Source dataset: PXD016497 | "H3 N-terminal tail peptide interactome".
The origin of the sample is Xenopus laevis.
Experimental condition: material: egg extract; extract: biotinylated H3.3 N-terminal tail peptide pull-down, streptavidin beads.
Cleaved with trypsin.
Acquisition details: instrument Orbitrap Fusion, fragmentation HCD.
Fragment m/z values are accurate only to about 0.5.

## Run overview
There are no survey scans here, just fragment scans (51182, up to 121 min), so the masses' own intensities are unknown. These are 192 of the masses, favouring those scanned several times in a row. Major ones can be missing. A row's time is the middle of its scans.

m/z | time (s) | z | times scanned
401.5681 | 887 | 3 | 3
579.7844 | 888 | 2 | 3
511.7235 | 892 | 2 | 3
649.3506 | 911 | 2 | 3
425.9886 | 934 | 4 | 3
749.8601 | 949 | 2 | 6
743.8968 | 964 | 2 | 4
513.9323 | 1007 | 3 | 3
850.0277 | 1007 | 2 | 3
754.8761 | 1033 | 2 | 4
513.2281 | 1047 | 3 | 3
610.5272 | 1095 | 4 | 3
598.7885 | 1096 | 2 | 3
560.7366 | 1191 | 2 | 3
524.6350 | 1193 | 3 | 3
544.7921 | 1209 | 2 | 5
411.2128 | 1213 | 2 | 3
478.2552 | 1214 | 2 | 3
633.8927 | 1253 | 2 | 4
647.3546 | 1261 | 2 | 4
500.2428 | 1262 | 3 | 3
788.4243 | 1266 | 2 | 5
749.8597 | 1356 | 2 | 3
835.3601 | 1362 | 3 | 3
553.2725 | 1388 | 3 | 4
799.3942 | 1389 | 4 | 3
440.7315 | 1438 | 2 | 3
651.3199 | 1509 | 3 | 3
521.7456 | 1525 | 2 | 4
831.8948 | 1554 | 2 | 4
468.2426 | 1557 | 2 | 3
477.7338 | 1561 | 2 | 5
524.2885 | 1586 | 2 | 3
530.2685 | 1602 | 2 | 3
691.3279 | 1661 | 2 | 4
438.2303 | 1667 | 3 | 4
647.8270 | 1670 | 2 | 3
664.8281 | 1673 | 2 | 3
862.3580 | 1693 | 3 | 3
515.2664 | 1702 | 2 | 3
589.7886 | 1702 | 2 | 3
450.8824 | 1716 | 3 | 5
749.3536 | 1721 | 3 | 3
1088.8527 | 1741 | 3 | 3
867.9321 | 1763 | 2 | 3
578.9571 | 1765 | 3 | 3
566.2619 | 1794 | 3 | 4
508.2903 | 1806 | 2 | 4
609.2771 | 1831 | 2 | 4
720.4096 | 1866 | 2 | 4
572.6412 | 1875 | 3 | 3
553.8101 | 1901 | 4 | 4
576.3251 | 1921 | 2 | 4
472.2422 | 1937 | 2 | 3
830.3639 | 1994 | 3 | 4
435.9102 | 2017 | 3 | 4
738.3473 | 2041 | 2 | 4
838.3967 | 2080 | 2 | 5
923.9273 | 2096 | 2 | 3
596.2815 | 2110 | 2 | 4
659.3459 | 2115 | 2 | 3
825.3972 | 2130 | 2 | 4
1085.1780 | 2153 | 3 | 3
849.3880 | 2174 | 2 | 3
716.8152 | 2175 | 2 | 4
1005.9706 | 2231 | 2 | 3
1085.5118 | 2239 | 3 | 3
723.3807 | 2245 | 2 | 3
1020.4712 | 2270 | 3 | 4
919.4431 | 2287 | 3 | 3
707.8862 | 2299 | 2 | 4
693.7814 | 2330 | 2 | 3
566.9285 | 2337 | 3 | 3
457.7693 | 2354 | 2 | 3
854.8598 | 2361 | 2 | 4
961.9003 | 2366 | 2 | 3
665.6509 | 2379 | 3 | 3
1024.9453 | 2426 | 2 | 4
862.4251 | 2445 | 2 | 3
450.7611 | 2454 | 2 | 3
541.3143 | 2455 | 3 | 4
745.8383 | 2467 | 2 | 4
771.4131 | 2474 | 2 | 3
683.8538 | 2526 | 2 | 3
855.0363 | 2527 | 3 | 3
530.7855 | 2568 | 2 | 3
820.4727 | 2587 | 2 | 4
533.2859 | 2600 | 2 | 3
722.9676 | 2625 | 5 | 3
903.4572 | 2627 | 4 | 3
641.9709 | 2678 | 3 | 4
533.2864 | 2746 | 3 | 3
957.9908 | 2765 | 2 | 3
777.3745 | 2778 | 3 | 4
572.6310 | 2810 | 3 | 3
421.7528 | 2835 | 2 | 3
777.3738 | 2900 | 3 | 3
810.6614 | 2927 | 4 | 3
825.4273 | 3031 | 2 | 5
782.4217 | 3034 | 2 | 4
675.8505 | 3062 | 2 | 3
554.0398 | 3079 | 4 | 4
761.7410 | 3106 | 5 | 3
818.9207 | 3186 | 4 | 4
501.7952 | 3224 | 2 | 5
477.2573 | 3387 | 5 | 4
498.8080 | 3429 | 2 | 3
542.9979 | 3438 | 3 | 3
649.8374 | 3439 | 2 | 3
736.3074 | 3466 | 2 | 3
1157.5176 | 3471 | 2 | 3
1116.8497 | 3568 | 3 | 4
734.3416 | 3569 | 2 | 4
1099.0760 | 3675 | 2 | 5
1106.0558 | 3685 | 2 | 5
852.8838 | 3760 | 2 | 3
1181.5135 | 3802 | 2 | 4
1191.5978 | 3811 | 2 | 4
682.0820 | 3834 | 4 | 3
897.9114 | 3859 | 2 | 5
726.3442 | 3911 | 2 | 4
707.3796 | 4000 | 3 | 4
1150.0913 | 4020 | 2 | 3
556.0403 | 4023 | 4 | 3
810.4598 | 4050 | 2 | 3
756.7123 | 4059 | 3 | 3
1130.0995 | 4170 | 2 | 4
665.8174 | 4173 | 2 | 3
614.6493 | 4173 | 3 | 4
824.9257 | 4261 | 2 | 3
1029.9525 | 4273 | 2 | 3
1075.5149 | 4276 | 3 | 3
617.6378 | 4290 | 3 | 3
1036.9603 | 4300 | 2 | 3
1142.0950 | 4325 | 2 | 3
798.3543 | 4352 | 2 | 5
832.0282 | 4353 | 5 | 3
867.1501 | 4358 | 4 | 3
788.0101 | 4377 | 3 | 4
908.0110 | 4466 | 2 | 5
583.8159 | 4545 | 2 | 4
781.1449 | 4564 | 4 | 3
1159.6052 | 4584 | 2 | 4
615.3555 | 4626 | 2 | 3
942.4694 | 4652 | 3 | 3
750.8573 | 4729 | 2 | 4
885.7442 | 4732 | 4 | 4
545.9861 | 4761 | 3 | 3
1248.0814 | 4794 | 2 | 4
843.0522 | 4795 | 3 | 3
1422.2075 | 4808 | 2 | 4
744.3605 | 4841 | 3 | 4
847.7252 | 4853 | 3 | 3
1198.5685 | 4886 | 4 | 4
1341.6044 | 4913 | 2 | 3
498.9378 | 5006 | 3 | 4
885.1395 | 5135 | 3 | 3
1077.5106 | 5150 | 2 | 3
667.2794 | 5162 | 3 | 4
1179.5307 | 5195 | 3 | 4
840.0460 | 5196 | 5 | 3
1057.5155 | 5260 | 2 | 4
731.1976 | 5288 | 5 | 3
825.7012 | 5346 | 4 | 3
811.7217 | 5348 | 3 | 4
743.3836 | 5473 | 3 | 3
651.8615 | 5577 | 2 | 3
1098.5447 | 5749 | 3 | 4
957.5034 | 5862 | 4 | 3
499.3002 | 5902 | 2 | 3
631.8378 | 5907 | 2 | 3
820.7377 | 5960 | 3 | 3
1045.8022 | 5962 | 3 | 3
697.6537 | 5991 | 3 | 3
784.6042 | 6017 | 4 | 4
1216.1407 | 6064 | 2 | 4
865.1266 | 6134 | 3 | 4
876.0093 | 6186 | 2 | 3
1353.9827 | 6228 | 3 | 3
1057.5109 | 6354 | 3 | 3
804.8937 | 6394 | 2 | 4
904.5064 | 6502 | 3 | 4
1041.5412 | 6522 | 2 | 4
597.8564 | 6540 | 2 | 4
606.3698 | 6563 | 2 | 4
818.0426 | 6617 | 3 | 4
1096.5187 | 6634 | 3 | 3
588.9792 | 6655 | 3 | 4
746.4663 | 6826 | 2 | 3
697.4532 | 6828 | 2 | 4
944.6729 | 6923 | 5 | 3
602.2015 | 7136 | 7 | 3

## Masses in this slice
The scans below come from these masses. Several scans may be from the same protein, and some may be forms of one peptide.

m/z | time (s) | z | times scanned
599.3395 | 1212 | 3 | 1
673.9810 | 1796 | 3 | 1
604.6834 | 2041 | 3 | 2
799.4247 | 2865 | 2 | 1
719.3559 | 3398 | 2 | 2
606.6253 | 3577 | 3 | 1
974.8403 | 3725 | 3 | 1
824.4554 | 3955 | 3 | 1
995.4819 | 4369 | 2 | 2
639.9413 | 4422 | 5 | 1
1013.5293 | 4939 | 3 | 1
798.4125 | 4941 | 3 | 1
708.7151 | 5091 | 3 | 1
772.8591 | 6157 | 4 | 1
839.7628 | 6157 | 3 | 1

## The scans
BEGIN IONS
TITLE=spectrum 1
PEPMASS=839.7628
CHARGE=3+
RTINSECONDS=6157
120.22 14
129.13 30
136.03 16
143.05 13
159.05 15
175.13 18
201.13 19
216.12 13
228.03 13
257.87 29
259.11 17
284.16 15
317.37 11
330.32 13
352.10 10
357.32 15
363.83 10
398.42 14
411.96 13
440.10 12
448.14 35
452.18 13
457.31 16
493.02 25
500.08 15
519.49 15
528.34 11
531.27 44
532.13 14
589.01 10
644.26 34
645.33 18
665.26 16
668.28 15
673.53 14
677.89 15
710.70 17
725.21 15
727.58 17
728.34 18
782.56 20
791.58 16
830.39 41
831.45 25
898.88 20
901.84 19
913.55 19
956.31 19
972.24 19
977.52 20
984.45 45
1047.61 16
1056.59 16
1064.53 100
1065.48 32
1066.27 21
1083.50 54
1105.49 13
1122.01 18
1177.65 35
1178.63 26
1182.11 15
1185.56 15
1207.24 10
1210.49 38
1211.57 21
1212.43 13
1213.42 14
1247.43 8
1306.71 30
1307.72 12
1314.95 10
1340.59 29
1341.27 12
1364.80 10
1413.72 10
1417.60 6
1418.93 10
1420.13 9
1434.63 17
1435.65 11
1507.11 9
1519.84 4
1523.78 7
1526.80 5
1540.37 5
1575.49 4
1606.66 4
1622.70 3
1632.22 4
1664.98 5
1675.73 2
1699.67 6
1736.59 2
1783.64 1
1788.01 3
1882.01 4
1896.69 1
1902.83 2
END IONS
Peak assignments:
y1 175.13
y4 531.27
y5 644.26
y6 830.39
y7 977.52
y8 1064.53
y9 1177.65
y10 1306.71
y11 1434.63
b4 500.08
b6 668.28
b9 913.55
b9^2+ 457.31
b10 984.45
b11 1083.50
b13 1340.59
b14^2+ 727.58
y11-NH3 1417.60
b15-NH3 1523.78
a2 201.13
imm(W) 159.05
y4 M+1 532.13
y5 M+1 645.33
y6 M+1 831.45
y8 M+1 1065.48
y9 M+1 1178.63
y10 M+1 1307.72
y11 M+1 1435.65
Putative peptide: LDRDPASGTAVQEISFWLNLER, probability 99%

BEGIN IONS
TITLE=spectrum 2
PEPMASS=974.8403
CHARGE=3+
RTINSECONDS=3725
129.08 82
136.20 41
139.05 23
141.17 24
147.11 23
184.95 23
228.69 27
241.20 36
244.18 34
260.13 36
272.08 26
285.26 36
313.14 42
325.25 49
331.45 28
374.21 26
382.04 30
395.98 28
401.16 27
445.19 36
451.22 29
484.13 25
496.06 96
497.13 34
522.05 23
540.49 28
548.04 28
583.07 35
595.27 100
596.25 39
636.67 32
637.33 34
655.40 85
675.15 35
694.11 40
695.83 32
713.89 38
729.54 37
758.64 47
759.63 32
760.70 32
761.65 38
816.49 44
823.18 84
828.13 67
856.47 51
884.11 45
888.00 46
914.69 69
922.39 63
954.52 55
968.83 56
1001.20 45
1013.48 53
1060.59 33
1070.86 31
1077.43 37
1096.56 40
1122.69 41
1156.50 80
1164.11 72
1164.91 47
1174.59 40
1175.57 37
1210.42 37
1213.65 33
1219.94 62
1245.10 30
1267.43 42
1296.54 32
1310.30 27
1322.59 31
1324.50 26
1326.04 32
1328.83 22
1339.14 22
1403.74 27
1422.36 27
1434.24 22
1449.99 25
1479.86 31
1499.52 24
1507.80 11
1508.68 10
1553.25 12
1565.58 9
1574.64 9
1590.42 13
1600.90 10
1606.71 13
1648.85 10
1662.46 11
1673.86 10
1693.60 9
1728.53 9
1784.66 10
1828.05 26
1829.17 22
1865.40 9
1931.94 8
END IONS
Peak assignments:
y1 147.11
y2 260.13
y3 374.21
y4 445.19
y6 655.40
y9 954.52
y16 1828.05
y16^2+ 914.69
y21^2+ 1164.11
y22^2+ 1213.65
y24^2+ 1339.14
y25^2+ 1403.74
b3 382.04
b4 496.06
b5 595.27
b7 823.18
b8 922.39
b10^2+ 548.04
y1-H2O 129.08
y6-H2O 637.33
b10-NH3 1077.43
prec-H2O^3+ 968.83
imm(Y) 136.20
b4 M+1 497.13
b5 M+1 596.25
y16 M+1 1829.17
Putative peptide: DEHNVVEVTAPNYQNKEVTVPLANLK isolated at M+1, probability 99%

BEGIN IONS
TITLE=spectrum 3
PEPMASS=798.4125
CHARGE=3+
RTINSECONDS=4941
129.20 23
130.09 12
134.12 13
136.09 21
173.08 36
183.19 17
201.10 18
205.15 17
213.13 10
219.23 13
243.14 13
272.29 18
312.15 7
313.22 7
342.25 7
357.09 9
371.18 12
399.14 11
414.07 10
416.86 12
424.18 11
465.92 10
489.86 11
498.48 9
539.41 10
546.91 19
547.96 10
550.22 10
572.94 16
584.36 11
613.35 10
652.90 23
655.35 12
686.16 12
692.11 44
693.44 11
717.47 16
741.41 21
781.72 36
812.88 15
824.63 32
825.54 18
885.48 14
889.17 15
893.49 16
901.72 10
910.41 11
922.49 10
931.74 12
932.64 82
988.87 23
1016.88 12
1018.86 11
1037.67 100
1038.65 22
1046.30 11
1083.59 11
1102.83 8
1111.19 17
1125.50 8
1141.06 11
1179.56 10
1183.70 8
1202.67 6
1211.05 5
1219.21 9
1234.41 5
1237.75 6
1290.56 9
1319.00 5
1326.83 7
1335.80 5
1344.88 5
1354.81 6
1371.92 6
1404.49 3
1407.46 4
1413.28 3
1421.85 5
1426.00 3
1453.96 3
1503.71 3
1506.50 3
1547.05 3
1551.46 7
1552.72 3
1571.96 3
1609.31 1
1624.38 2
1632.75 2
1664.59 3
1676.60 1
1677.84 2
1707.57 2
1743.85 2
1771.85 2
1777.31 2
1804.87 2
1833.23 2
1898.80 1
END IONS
Peak assignments:
y3^2+ 205.15
y9^2+ 546.91
y11^2+ 652.90
y13^2+ 781.72
y14^2+ 824.63
y15^2+ 889.17
y16^2+ 932.64
y17^2+ 988.87
y18^2+ 1037.67
y19^2+ 1111.19
y19^3+ 741.41
b2 173.08
b4-H2O 399.14
y18^3+ or b13-H2O^2+ 692.11
y12^2+ or a7 717.47
Putative peptide: TAFPLSQSQEPDVFLRAPFSR, probability 99%

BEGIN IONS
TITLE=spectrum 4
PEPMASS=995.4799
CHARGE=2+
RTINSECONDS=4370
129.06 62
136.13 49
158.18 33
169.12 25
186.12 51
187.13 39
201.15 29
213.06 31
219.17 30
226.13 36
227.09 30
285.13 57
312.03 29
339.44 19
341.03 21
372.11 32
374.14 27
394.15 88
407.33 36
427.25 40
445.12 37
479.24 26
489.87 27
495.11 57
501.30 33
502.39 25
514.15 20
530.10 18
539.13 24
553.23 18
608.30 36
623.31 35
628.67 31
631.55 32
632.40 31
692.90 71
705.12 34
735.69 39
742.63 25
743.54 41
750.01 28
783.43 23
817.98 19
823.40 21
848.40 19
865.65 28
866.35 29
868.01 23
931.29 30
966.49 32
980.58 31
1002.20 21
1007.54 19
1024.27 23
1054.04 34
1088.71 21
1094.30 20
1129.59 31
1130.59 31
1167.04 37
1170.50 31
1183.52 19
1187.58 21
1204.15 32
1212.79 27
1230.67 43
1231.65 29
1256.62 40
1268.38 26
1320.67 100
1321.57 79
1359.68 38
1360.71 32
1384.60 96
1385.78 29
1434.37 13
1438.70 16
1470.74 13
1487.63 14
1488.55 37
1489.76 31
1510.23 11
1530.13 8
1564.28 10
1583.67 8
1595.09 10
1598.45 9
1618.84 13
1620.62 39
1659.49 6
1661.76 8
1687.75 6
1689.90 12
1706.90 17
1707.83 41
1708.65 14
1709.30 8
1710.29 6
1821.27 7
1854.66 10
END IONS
Peak assignments:
y5 631.55
y7 865.65
y8 966.49
y9 1129.59
y10 1230.67
y11 1359.68
y12 1487.63
y13 1618.84
b2 186.12
b3 285.13
b4 372.11
y7-NH3 848.40
y12-NH3 1470.74
y14-H2O 1687.75
b2-NH3 169.12
a2 158.18
imm(Y) 136.13
y10 M+1 1231.65
y11 M+1 1360.71
Putative peptide: NAVSMQETYTAYLIETR, probability 99%

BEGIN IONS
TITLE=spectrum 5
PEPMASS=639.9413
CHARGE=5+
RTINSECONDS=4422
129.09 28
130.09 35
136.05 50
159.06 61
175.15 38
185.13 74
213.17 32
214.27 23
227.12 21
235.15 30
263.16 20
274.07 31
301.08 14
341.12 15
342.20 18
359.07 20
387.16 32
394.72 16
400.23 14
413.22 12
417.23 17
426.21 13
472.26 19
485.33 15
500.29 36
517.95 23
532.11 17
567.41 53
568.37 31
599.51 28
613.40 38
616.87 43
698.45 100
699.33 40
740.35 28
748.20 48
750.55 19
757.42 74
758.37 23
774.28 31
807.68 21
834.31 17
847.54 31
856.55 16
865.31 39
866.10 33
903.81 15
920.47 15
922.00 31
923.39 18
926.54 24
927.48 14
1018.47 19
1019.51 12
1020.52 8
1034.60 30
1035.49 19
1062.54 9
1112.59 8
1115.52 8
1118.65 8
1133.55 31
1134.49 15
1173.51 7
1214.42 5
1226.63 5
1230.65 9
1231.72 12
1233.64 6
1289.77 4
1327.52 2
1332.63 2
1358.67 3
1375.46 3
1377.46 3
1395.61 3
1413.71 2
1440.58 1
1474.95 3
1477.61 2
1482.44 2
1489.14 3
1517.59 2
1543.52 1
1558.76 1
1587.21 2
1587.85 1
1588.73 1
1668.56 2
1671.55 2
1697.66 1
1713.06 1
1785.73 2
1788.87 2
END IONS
Peak assignments:
y1 175.15
y3 417.23
y6 757.42
y7 920.47
y8 1034.60
y8^2+ 517.95
y9 1133.55
y9^2+ 567.41
y10^2+ 616.87
y11 1395.61
y11^2+ 698.45
y12^2+ 748.20
b2 213.17
b3 342.20
b11 1173.51
b12 1230.65
b15 1587.85
b24^2+ 1332.63
y3-NH3 400.23
y6-NH3 740.35
y9-H2O 1115.52
a2 185.13
imm(Y) 136.05
imm(W) 159.06
y6 M+1 758.37
y8 M+1 1035.49
y9 M+1 1134.49
b15 M+1 1588.73
Putative peptide: LVEGILHAPENGWGNLVYVVNYPKDNKR isolated at M+1, probability 98%

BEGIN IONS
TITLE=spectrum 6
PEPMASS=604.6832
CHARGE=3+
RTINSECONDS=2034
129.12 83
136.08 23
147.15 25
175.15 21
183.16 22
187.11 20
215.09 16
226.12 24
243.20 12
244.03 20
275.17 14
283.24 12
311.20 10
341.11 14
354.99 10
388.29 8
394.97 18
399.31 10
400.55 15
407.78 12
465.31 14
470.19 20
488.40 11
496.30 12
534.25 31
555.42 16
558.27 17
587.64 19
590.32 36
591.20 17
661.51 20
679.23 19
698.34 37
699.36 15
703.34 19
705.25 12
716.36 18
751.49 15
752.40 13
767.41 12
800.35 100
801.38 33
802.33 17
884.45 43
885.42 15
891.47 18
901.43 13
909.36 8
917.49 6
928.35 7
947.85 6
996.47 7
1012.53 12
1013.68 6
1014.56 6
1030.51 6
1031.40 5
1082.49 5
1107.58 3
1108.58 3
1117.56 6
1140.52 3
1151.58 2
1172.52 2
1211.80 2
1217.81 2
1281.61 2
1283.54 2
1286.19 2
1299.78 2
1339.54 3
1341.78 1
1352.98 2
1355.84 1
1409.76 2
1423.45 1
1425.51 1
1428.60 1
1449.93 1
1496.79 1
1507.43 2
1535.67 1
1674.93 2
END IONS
Peak assignments:
y1 175.15
y5 590.32
y6 703.34
y7 800.35
y8 928.35
y10^2+ 558.27
b4 470.19
b6 698.34
b8 884.45
b9 1012.53
b10^2+ 555.42
y3-NH3 399.31
b7-H2O 751.49
a1 129.12
y5 M+1 591.20
b6 M+1 699.36
y7 M+1 801.38
b8 M+1 885.42
b9 M+1 1013.68
Putative peptide: RTLVIDADKPISSQLR, probability 99%

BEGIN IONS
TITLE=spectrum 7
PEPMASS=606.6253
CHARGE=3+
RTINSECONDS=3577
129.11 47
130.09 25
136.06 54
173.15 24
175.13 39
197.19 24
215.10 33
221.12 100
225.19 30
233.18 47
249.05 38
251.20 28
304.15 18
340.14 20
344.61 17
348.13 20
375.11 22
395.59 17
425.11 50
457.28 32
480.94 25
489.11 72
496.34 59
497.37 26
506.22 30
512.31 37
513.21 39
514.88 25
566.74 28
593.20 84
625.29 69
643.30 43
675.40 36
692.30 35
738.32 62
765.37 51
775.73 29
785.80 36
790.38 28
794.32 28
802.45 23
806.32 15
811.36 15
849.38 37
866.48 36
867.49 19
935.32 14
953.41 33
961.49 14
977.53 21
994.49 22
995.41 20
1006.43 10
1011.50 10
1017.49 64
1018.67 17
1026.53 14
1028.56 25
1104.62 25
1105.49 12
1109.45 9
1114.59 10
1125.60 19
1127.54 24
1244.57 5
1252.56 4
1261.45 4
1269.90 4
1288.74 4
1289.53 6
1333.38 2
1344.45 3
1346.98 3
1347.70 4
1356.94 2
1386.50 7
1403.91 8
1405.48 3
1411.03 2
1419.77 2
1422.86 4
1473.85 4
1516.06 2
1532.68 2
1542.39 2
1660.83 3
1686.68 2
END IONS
Peak assignments:
y1 175.13
y3 425.11
y4 496.34
y5 625.29
y6 738.32
y7 866.48
y8 994.49
y9 1125.60
y10 1288.74
y8-NH3 977.53
b5-NH3 513.21
b7-H2O 806.32
b8-NH3 935.32
imm(Y) 136.06
y4 M+1 497.37
y7 M+1 867.49
Putative peptide: QGTQDYMQQLEAHLR, probability 99%

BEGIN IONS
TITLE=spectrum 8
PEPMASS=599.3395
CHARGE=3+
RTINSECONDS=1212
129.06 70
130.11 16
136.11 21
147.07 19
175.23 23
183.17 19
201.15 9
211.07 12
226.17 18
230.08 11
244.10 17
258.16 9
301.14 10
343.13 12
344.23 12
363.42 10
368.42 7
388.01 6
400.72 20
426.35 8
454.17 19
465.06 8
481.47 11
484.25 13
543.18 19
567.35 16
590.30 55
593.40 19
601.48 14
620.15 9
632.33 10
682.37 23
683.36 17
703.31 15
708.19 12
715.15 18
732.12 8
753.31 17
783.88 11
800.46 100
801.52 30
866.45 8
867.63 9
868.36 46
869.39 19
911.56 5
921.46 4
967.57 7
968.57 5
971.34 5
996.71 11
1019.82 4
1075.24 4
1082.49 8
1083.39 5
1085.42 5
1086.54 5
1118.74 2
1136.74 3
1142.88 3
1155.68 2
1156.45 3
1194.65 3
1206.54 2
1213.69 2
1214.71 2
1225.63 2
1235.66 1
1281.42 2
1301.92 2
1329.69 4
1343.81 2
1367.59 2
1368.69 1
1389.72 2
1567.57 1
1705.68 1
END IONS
Peak assignments:
y1 175.23
y5 590.30
y6 703.31
y7 800.46
y7^2+ 400.72
y8^2+ 465.06
y13^3+ 481.47
b2 258.16
b4 454.17
b5 567.35
b6 682.37
b7 753.31
b8 868.36
b9 996.71
b11 1206.54
y8-NH3 911.56
a1 129.06
a2 230.08
prec-H2O^3+ 593.40
y7 M+1 801.52
b8 M+1 869.39
Putative peptide: RTPVIDADKPISSQLR, probability 99%

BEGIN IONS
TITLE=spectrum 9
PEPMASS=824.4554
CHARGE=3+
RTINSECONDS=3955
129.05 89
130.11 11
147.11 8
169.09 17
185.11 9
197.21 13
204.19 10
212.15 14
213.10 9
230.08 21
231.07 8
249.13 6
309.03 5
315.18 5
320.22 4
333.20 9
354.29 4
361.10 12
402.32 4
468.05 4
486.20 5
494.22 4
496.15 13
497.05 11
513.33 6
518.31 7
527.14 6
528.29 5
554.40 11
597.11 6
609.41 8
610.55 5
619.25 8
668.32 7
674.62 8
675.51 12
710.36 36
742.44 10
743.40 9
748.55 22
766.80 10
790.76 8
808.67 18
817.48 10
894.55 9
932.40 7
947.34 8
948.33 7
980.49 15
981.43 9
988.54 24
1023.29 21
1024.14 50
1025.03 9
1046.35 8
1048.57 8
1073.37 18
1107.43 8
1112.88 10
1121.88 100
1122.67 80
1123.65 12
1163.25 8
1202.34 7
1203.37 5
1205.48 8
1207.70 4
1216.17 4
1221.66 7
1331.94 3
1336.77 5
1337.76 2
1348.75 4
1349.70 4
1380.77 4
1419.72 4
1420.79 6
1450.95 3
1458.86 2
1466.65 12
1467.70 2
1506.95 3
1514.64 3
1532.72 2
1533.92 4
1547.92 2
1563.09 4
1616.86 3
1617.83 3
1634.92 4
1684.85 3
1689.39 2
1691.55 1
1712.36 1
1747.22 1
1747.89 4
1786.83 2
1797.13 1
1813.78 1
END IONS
Peak assignments:
y1 147.11
y2 204.19
y3 333.20
y4 496.15
y5 609.41
y6 710.36
y8 894.55
y12^2+ 668.32
y19^2+ 1023.29
y20^2+ 1073.37
y21^2+ 1121.88
b2 230.08
b6 554.40
b13 1336.77
b22^2+ 1163.25
y1-H2O 129.05
y3-H2O 315.18
b2-H2O 212.15
b13 M+1 1337.76
Putative peptide: TKPVAGSLRPEEALQALTIYEGK, probability 99%

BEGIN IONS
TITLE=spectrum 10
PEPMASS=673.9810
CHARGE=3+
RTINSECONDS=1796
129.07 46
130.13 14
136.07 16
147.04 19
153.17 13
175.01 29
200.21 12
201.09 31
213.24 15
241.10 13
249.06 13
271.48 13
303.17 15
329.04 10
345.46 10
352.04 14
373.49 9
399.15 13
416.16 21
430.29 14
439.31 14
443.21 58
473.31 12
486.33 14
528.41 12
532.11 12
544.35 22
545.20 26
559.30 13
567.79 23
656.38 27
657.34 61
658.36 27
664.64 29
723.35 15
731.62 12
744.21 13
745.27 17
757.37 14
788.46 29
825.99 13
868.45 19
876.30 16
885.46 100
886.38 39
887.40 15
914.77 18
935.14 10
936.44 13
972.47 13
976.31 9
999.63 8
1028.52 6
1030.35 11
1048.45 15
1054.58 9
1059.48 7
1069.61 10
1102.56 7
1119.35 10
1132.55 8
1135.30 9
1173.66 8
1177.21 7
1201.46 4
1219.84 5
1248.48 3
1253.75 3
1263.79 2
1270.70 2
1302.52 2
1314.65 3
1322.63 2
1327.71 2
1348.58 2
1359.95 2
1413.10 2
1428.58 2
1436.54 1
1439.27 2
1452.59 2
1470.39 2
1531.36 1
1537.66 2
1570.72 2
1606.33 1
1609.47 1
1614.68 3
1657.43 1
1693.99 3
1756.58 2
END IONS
Peak assignments:
y1 175.01
y2 303.17
y3 416.16
y4 544.35
y5 657.34
y6 788.46
y7 885.46
y7^2+ 443.21
y8 972.47
y9 1059.48
y13^2+ 731.62
b4 430.29
b7 745.27
b10 1048.45
b11 1135.30
y3-NH3 399.15
y7-NH3 868.45
b10-H2O 1030.35
b5 or b11-H2O^2+ 559.30
y5 M+1 658.36
y7 M+1 886.38
Putative peptide: GKEDEGEESSSPMLQIQR, probability 99%

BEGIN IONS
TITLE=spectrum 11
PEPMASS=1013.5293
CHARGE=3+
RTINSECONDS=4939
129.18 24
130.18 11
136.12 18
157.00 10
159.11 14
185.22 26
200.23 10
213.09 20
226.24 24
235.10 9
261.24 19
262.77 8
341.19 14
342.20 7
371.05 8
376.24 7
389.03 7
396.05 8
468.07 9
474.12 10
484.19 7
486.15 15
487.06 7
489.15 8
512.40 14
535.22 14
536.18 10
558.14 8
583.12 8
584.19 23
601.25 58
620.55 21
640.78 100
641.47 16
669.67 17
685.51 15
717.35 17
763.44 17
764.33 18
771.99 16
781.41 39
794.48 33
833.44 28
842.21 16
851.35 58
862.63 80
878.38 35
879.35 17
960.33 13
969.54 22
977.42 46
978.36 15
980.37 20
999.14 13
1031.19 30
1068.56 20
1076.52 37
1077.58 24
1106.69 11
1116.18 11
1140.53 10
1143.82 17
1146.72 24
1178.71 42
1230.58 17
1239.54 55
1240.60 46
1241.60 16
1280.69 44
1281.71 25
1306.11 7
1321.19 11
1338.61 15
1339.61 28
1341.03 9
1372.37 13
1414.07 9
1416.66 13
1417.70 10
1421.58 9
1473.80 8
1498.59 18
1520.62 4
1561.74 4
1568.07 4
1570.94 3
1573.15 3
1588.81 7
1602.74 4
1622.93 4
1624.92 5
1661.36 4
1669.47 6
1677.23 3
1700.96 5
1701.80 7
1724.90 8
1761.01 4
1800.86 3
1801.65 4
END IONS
Peak assignments:
y2 261.24
y3 376.24
y5 601.25
y6 764.33
y7 878.38
y8 977.42
y8^2+ 489.15
y9 1076.52
y10 1239.54
y10^2+ 620.55
y11 1338.61
y14 1622.93
y25^2+ 1414.07
b2 213.09
b4^2+ 200.23
b8 833.44
b12 1230.58
b13 1416.66
b14 1473.80
b15^2+ 794.48
b16 1700.96
b16^2+ 851.35
b19^2+ 1031.19
y5-NH3 584.19
y8-NH3 960.33
a5 484.19
imm(Y) 136.12
imm(W) 159.11
y7 M+1 879.35
y8 M+1 978.36
y9 M+1 1077.58
y10 M+1 1240.60
b13 M+1 1417.70
Putative peptide: LVEGILHAPENGWGNLVYVVNYPKDNK, probability 99%

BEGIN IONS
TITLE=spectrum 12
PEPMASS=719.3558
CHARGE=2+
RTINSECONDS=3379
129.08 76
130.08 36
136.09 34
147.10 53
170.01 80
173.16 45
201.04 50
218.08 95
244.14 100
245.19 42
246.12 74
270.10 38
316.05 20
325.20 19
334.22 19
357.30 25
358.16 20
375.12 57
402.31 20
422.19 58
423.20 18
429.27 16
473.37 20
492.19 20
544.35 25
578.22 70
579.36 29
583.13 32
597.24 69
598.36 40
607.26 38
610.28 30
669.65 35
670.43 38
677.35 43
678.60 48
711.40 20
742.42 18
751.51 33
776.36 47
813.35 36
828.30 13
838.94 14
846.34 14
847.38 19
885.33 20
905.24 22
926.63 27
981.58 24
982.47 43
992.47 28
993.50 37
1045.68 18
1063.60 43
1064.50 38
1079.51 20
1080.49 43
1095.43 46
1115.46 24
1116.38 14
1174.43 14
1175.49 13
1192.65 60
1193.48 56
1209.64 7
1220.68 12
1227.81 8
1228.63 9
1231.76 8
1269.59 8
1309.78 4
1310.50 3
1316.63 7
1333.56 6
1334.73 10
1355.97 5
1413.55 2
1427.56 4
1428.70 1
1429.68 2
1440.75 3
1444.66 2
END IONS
Peak assignments:
y1 147.10
y3 422.19
y5 578.22
y6 677.35
y7 776.36
y9 992.47
y10 1063.60
y11 1192.65
b2 246.12
b3 375.12
y1-H2O 129.08
b4-NH3 429.27
a2 218.08
y3 M+1 423.20
y5 M+1 579.36
y11 M+1 1193.48
Putative peptide: NMEASEVVGVFQK, probability 99%

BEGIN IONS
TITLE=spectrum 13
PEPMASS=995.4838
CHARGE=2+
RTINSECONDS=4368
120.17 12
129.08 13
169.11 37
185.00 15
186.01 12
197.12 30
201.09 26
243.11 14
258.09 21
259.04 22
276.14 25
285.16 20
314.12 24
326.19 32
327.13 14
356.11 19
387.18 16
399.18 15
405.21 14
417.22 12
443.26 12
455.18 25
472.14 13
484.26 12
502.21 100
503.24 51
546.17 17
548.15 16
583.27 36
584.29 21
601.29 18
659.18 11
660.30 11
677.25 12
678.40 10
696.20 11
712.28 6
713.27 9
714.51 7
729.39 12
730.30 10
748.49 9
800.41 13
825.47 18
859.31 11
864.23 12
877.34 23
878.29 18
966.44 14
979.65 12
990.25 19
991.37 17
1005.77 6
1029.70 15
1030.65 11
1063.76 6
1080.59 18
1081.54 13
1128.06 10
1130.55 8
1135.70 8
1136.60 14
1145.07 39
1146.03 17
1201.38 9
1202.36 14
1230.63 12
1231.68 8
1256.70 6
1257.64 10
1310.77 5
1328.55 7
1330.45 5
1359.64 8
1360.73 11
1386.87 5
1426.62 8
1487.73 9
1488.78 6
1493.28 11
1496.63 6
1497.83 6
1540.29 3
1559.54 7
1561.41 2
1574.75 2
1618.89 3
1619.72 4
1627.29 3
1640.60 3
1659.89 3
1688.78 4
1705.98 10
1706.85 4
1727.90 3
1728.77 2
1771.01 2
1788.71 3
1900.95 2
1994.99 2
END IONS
The same precursor as scan 4 and at about the same time. Shared peaks include scan 4's b3, y8, y10, y12 and y13.
Peak assignments:
y2 276.14
y3 405.21
y8 966.44
y10 1230.63
y12 1487.73
y13 1618.89
y14 1705.98
b3 285.16
y2-H2O 258.09
y2-NH3 259.04
y3-H2O 387.18
y14-NH3 1688.78
b2-NH3 169.11
y11 or b12 1359.64
y10 M+1 1231.68
y12 M+1 1488.78
y13 M+1 1619.72
y14 M+1 1706.85
Putative peptide: NAVSMQETYTAYLIETR, probability 99%

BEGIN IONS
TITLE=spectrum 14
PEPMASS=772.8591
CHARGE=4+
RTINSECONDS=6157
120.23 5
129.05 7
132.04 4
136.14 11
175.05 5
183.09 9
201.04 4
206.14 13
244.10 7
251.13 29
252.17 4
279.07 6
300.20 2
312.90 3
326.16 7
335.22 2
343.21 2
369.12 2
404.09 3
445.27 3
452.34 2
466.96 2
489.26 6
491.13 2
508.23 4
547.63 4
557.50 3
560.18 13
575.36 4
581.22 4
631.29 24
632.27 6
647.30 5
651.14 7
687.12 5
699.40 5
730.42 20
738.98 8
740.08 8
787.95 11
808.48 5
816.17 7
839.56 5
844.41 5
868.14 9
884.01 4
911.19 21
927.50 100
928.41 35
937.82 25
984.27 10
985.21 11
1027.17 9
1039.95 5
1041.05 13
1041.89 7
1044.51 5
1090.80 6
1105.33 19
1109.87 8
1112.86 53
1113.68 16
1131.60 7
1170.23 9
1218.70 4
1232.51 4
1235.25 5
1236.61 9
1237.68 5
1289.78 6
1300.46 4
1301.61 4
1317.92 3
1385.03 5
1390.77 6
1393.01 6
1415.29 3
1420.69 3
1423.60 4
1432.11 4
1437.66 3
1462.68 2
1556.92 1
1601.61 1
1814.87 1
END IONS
Peak assignments:
y1 175.05
y5 560.18
y6 631.29
y7 730.42
y11 1236.61
y15^2+ 868.14
y24^3+ 937.82
b2 279.07
y11-H2O 1218.70
a2 251.13
y18^2+ or b17-H2O^2+ 1041.05
imm(F) 120.23
y6 M+1 632.27
y11 M+1 1237.68
Putative peptide: MFPIDFEKDDDTNFHMDFIVAASNLR, probability 90%

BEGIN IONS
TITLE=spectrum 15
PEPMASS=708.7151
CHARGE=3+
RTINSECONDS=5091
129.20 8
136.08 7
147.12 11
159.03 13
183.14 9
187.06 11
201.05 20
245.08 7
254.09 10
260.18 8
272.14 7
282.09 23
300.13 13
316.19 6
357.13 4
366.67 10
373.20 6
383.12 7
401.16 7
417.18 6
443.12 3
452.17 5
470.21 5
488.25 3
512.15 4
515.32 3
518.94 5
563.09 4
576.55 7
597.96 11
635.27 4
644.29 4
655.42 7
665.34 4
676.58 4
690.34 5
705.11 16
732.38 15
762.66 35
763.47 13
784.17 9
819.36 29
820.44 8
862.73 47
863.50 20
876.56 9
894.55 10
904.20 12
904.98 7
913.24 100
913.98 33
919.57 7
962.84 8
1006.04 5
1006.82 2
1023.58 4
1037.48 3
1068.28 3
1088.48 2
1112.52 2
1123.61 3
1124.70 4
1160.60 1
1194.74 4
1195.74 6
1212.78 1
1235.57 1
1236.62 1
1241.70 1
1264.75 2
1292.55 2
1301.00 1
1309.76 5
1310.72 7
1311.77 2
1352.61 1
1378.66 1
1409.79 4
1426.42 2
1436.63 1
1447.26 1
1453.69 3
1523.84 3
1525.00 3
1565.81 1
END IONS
Peak assignments:
y1 147.12
y2 260.18
y3^2+ 187.06
y5 644.29
y7 894.55
y9 1123.61
y10 1194.74
y10^2+ 597.96
y11 1309.76
y11^2+ 655.42
y12^2+ 705.11
y13 1523.84
y13^2+ 762.66
y15^2+ 862.73
y16^2+ 913.24
y18^2+ 1006.04
b2 201.05
b3 300.13
b4 401.16
y16-H2O^2+ 904.20
b2-H2O 183.14
b3-H2O 282.09
b4-H2O 383.12
a3 272.14
b15^2+ or y14^2+ 819.36
b16^2+ or y7-H2O 876.56
y13 M+1 1525.00
Putative peptide: (ac)-ASVTSIDVDATQHLRDILK, probability 99%

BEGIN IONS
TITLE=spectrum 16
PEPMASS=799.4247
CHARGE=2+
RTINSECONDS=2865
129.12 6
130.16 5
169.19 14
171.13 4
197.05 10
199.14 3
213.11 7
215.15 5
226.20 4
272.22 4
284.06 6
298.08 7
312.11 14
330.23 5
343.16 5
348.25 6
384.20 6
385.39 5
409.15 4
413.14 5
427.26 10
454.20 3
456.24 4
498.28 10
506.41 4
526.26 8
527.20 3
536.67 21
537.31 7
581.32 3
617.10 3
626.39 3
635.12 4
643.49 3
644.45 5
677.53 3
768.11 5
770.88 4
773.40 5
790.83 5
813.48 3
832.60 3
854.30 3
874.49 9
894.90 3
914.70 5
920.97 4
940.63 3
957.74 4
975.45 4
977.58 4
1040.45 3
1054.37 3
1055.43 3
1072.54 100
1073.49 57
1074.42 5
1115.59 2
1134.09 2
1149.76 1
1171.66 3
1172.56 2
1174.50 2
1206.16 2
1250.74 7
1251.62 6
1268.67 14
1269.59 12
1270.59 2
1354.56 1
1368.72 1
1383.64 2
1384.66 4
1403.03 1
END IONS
Peak assignments:
y2 272.22
y3 343.16
y4 456.24
y6 644.45
y7 773.40
y8 874.49
y9 975.45
y10 1072.54
y10^2+ 536.67
y11 1171.66
y12 1268.67
b2 215.15
b3 330.23
b4 427.26
b5 526.26
y6-H2O 626.39
y12-H2O 1250.74
b2-H2O 197.05
b3-H2O 312.11
b4-H2O 409.15
a5 498.28
b5 M+1 527.20
y10 M+1 1073.49
y11 M+1 1172.56
y12 M+1 1269.59
Putative peptide: LTDPVPTTETSIAPR, probability 99%

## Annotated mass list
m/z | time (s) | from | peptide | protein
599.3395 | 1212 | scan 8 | RTPVIDADKPISSQLR | dync1h1.L
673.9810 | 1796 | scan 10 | GKEDEGEESSSPMLQIQR | dync1h1.L
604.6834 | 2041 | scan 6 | RTLVIDADKPISSQLR | a variant or close relative of dync1h1.L
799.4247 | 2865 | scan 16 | LTDPVPTTETSIAPR | aak1.L
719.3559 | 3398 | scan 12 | NMEASEVVGVFQK | Uncharacterized protein LOC108719050 isoform X1 (A0A8J0VJH8)
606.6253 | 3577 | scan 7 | QGTQDYMQQLEAHLR | edc4
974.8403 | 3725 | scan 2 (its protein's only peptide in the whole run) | DEHNVVEVTAPNYQNKEVTVPLANLK isolated at M+1 | Nucleoplasmin-like protein NO29 (O42584) (rests on one peptide)
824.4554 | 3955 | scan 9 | TKPVAGSLRPEEALQALTIYEGK | dync1h1.L
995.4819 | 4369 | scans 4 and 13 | NAVSMQETYTAYLIETR | PX domain-containing protein (A0A974BYJ3)
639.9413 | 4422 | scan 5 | LVEGILHAPENGWGNLVYVVNYPKDNKR isolated at M+1 | tardbp.S
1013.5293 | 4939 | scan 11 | LVEGILHAPENGWGNLVYVVNYPKDNK | tardbp.S
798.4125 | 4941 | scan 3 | TAFPLSQSQEPDVFLRAPFSR | a variant or close relative of aak1.L
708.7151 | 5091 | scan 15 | (ac)-ASVTSIDVDATQHLRDILK | edc4
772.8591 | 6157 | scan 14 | MFPIDFEKDDDTNFHMDFIVAASNLR | uba1a
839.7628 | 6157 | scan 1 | LDRDPASGTAVQEISFWLNLER | a variant or close relative of dync1h1.L

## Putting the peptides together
- Scans 1, 6, 8, 9 and 10: 5 peptides of Cytoplasmic dynein 1 heavy chain 1 (dync1h1.L, A0A1L8F9X9) or of its close relatives.
- Scans 3 and 16: 2 peptides of non-specific serine/threonine protein kinase (aak1.L, A0A8J0UT06) or of its close relatives.
- Scans 5 and 11: 2 peptides of TAR DNA-binding protein 43 (tardbp.S, A0A8J0TE74). These scans cover residues 61-88 of its 413 residues.
- Scans 7 and 15: 2 peptides of Enhancer of mRNA-decapping protein 4 (edc4, Q7ZXT3). These scans cover residues 2-20 and 1133-1147 of its 1391 residues.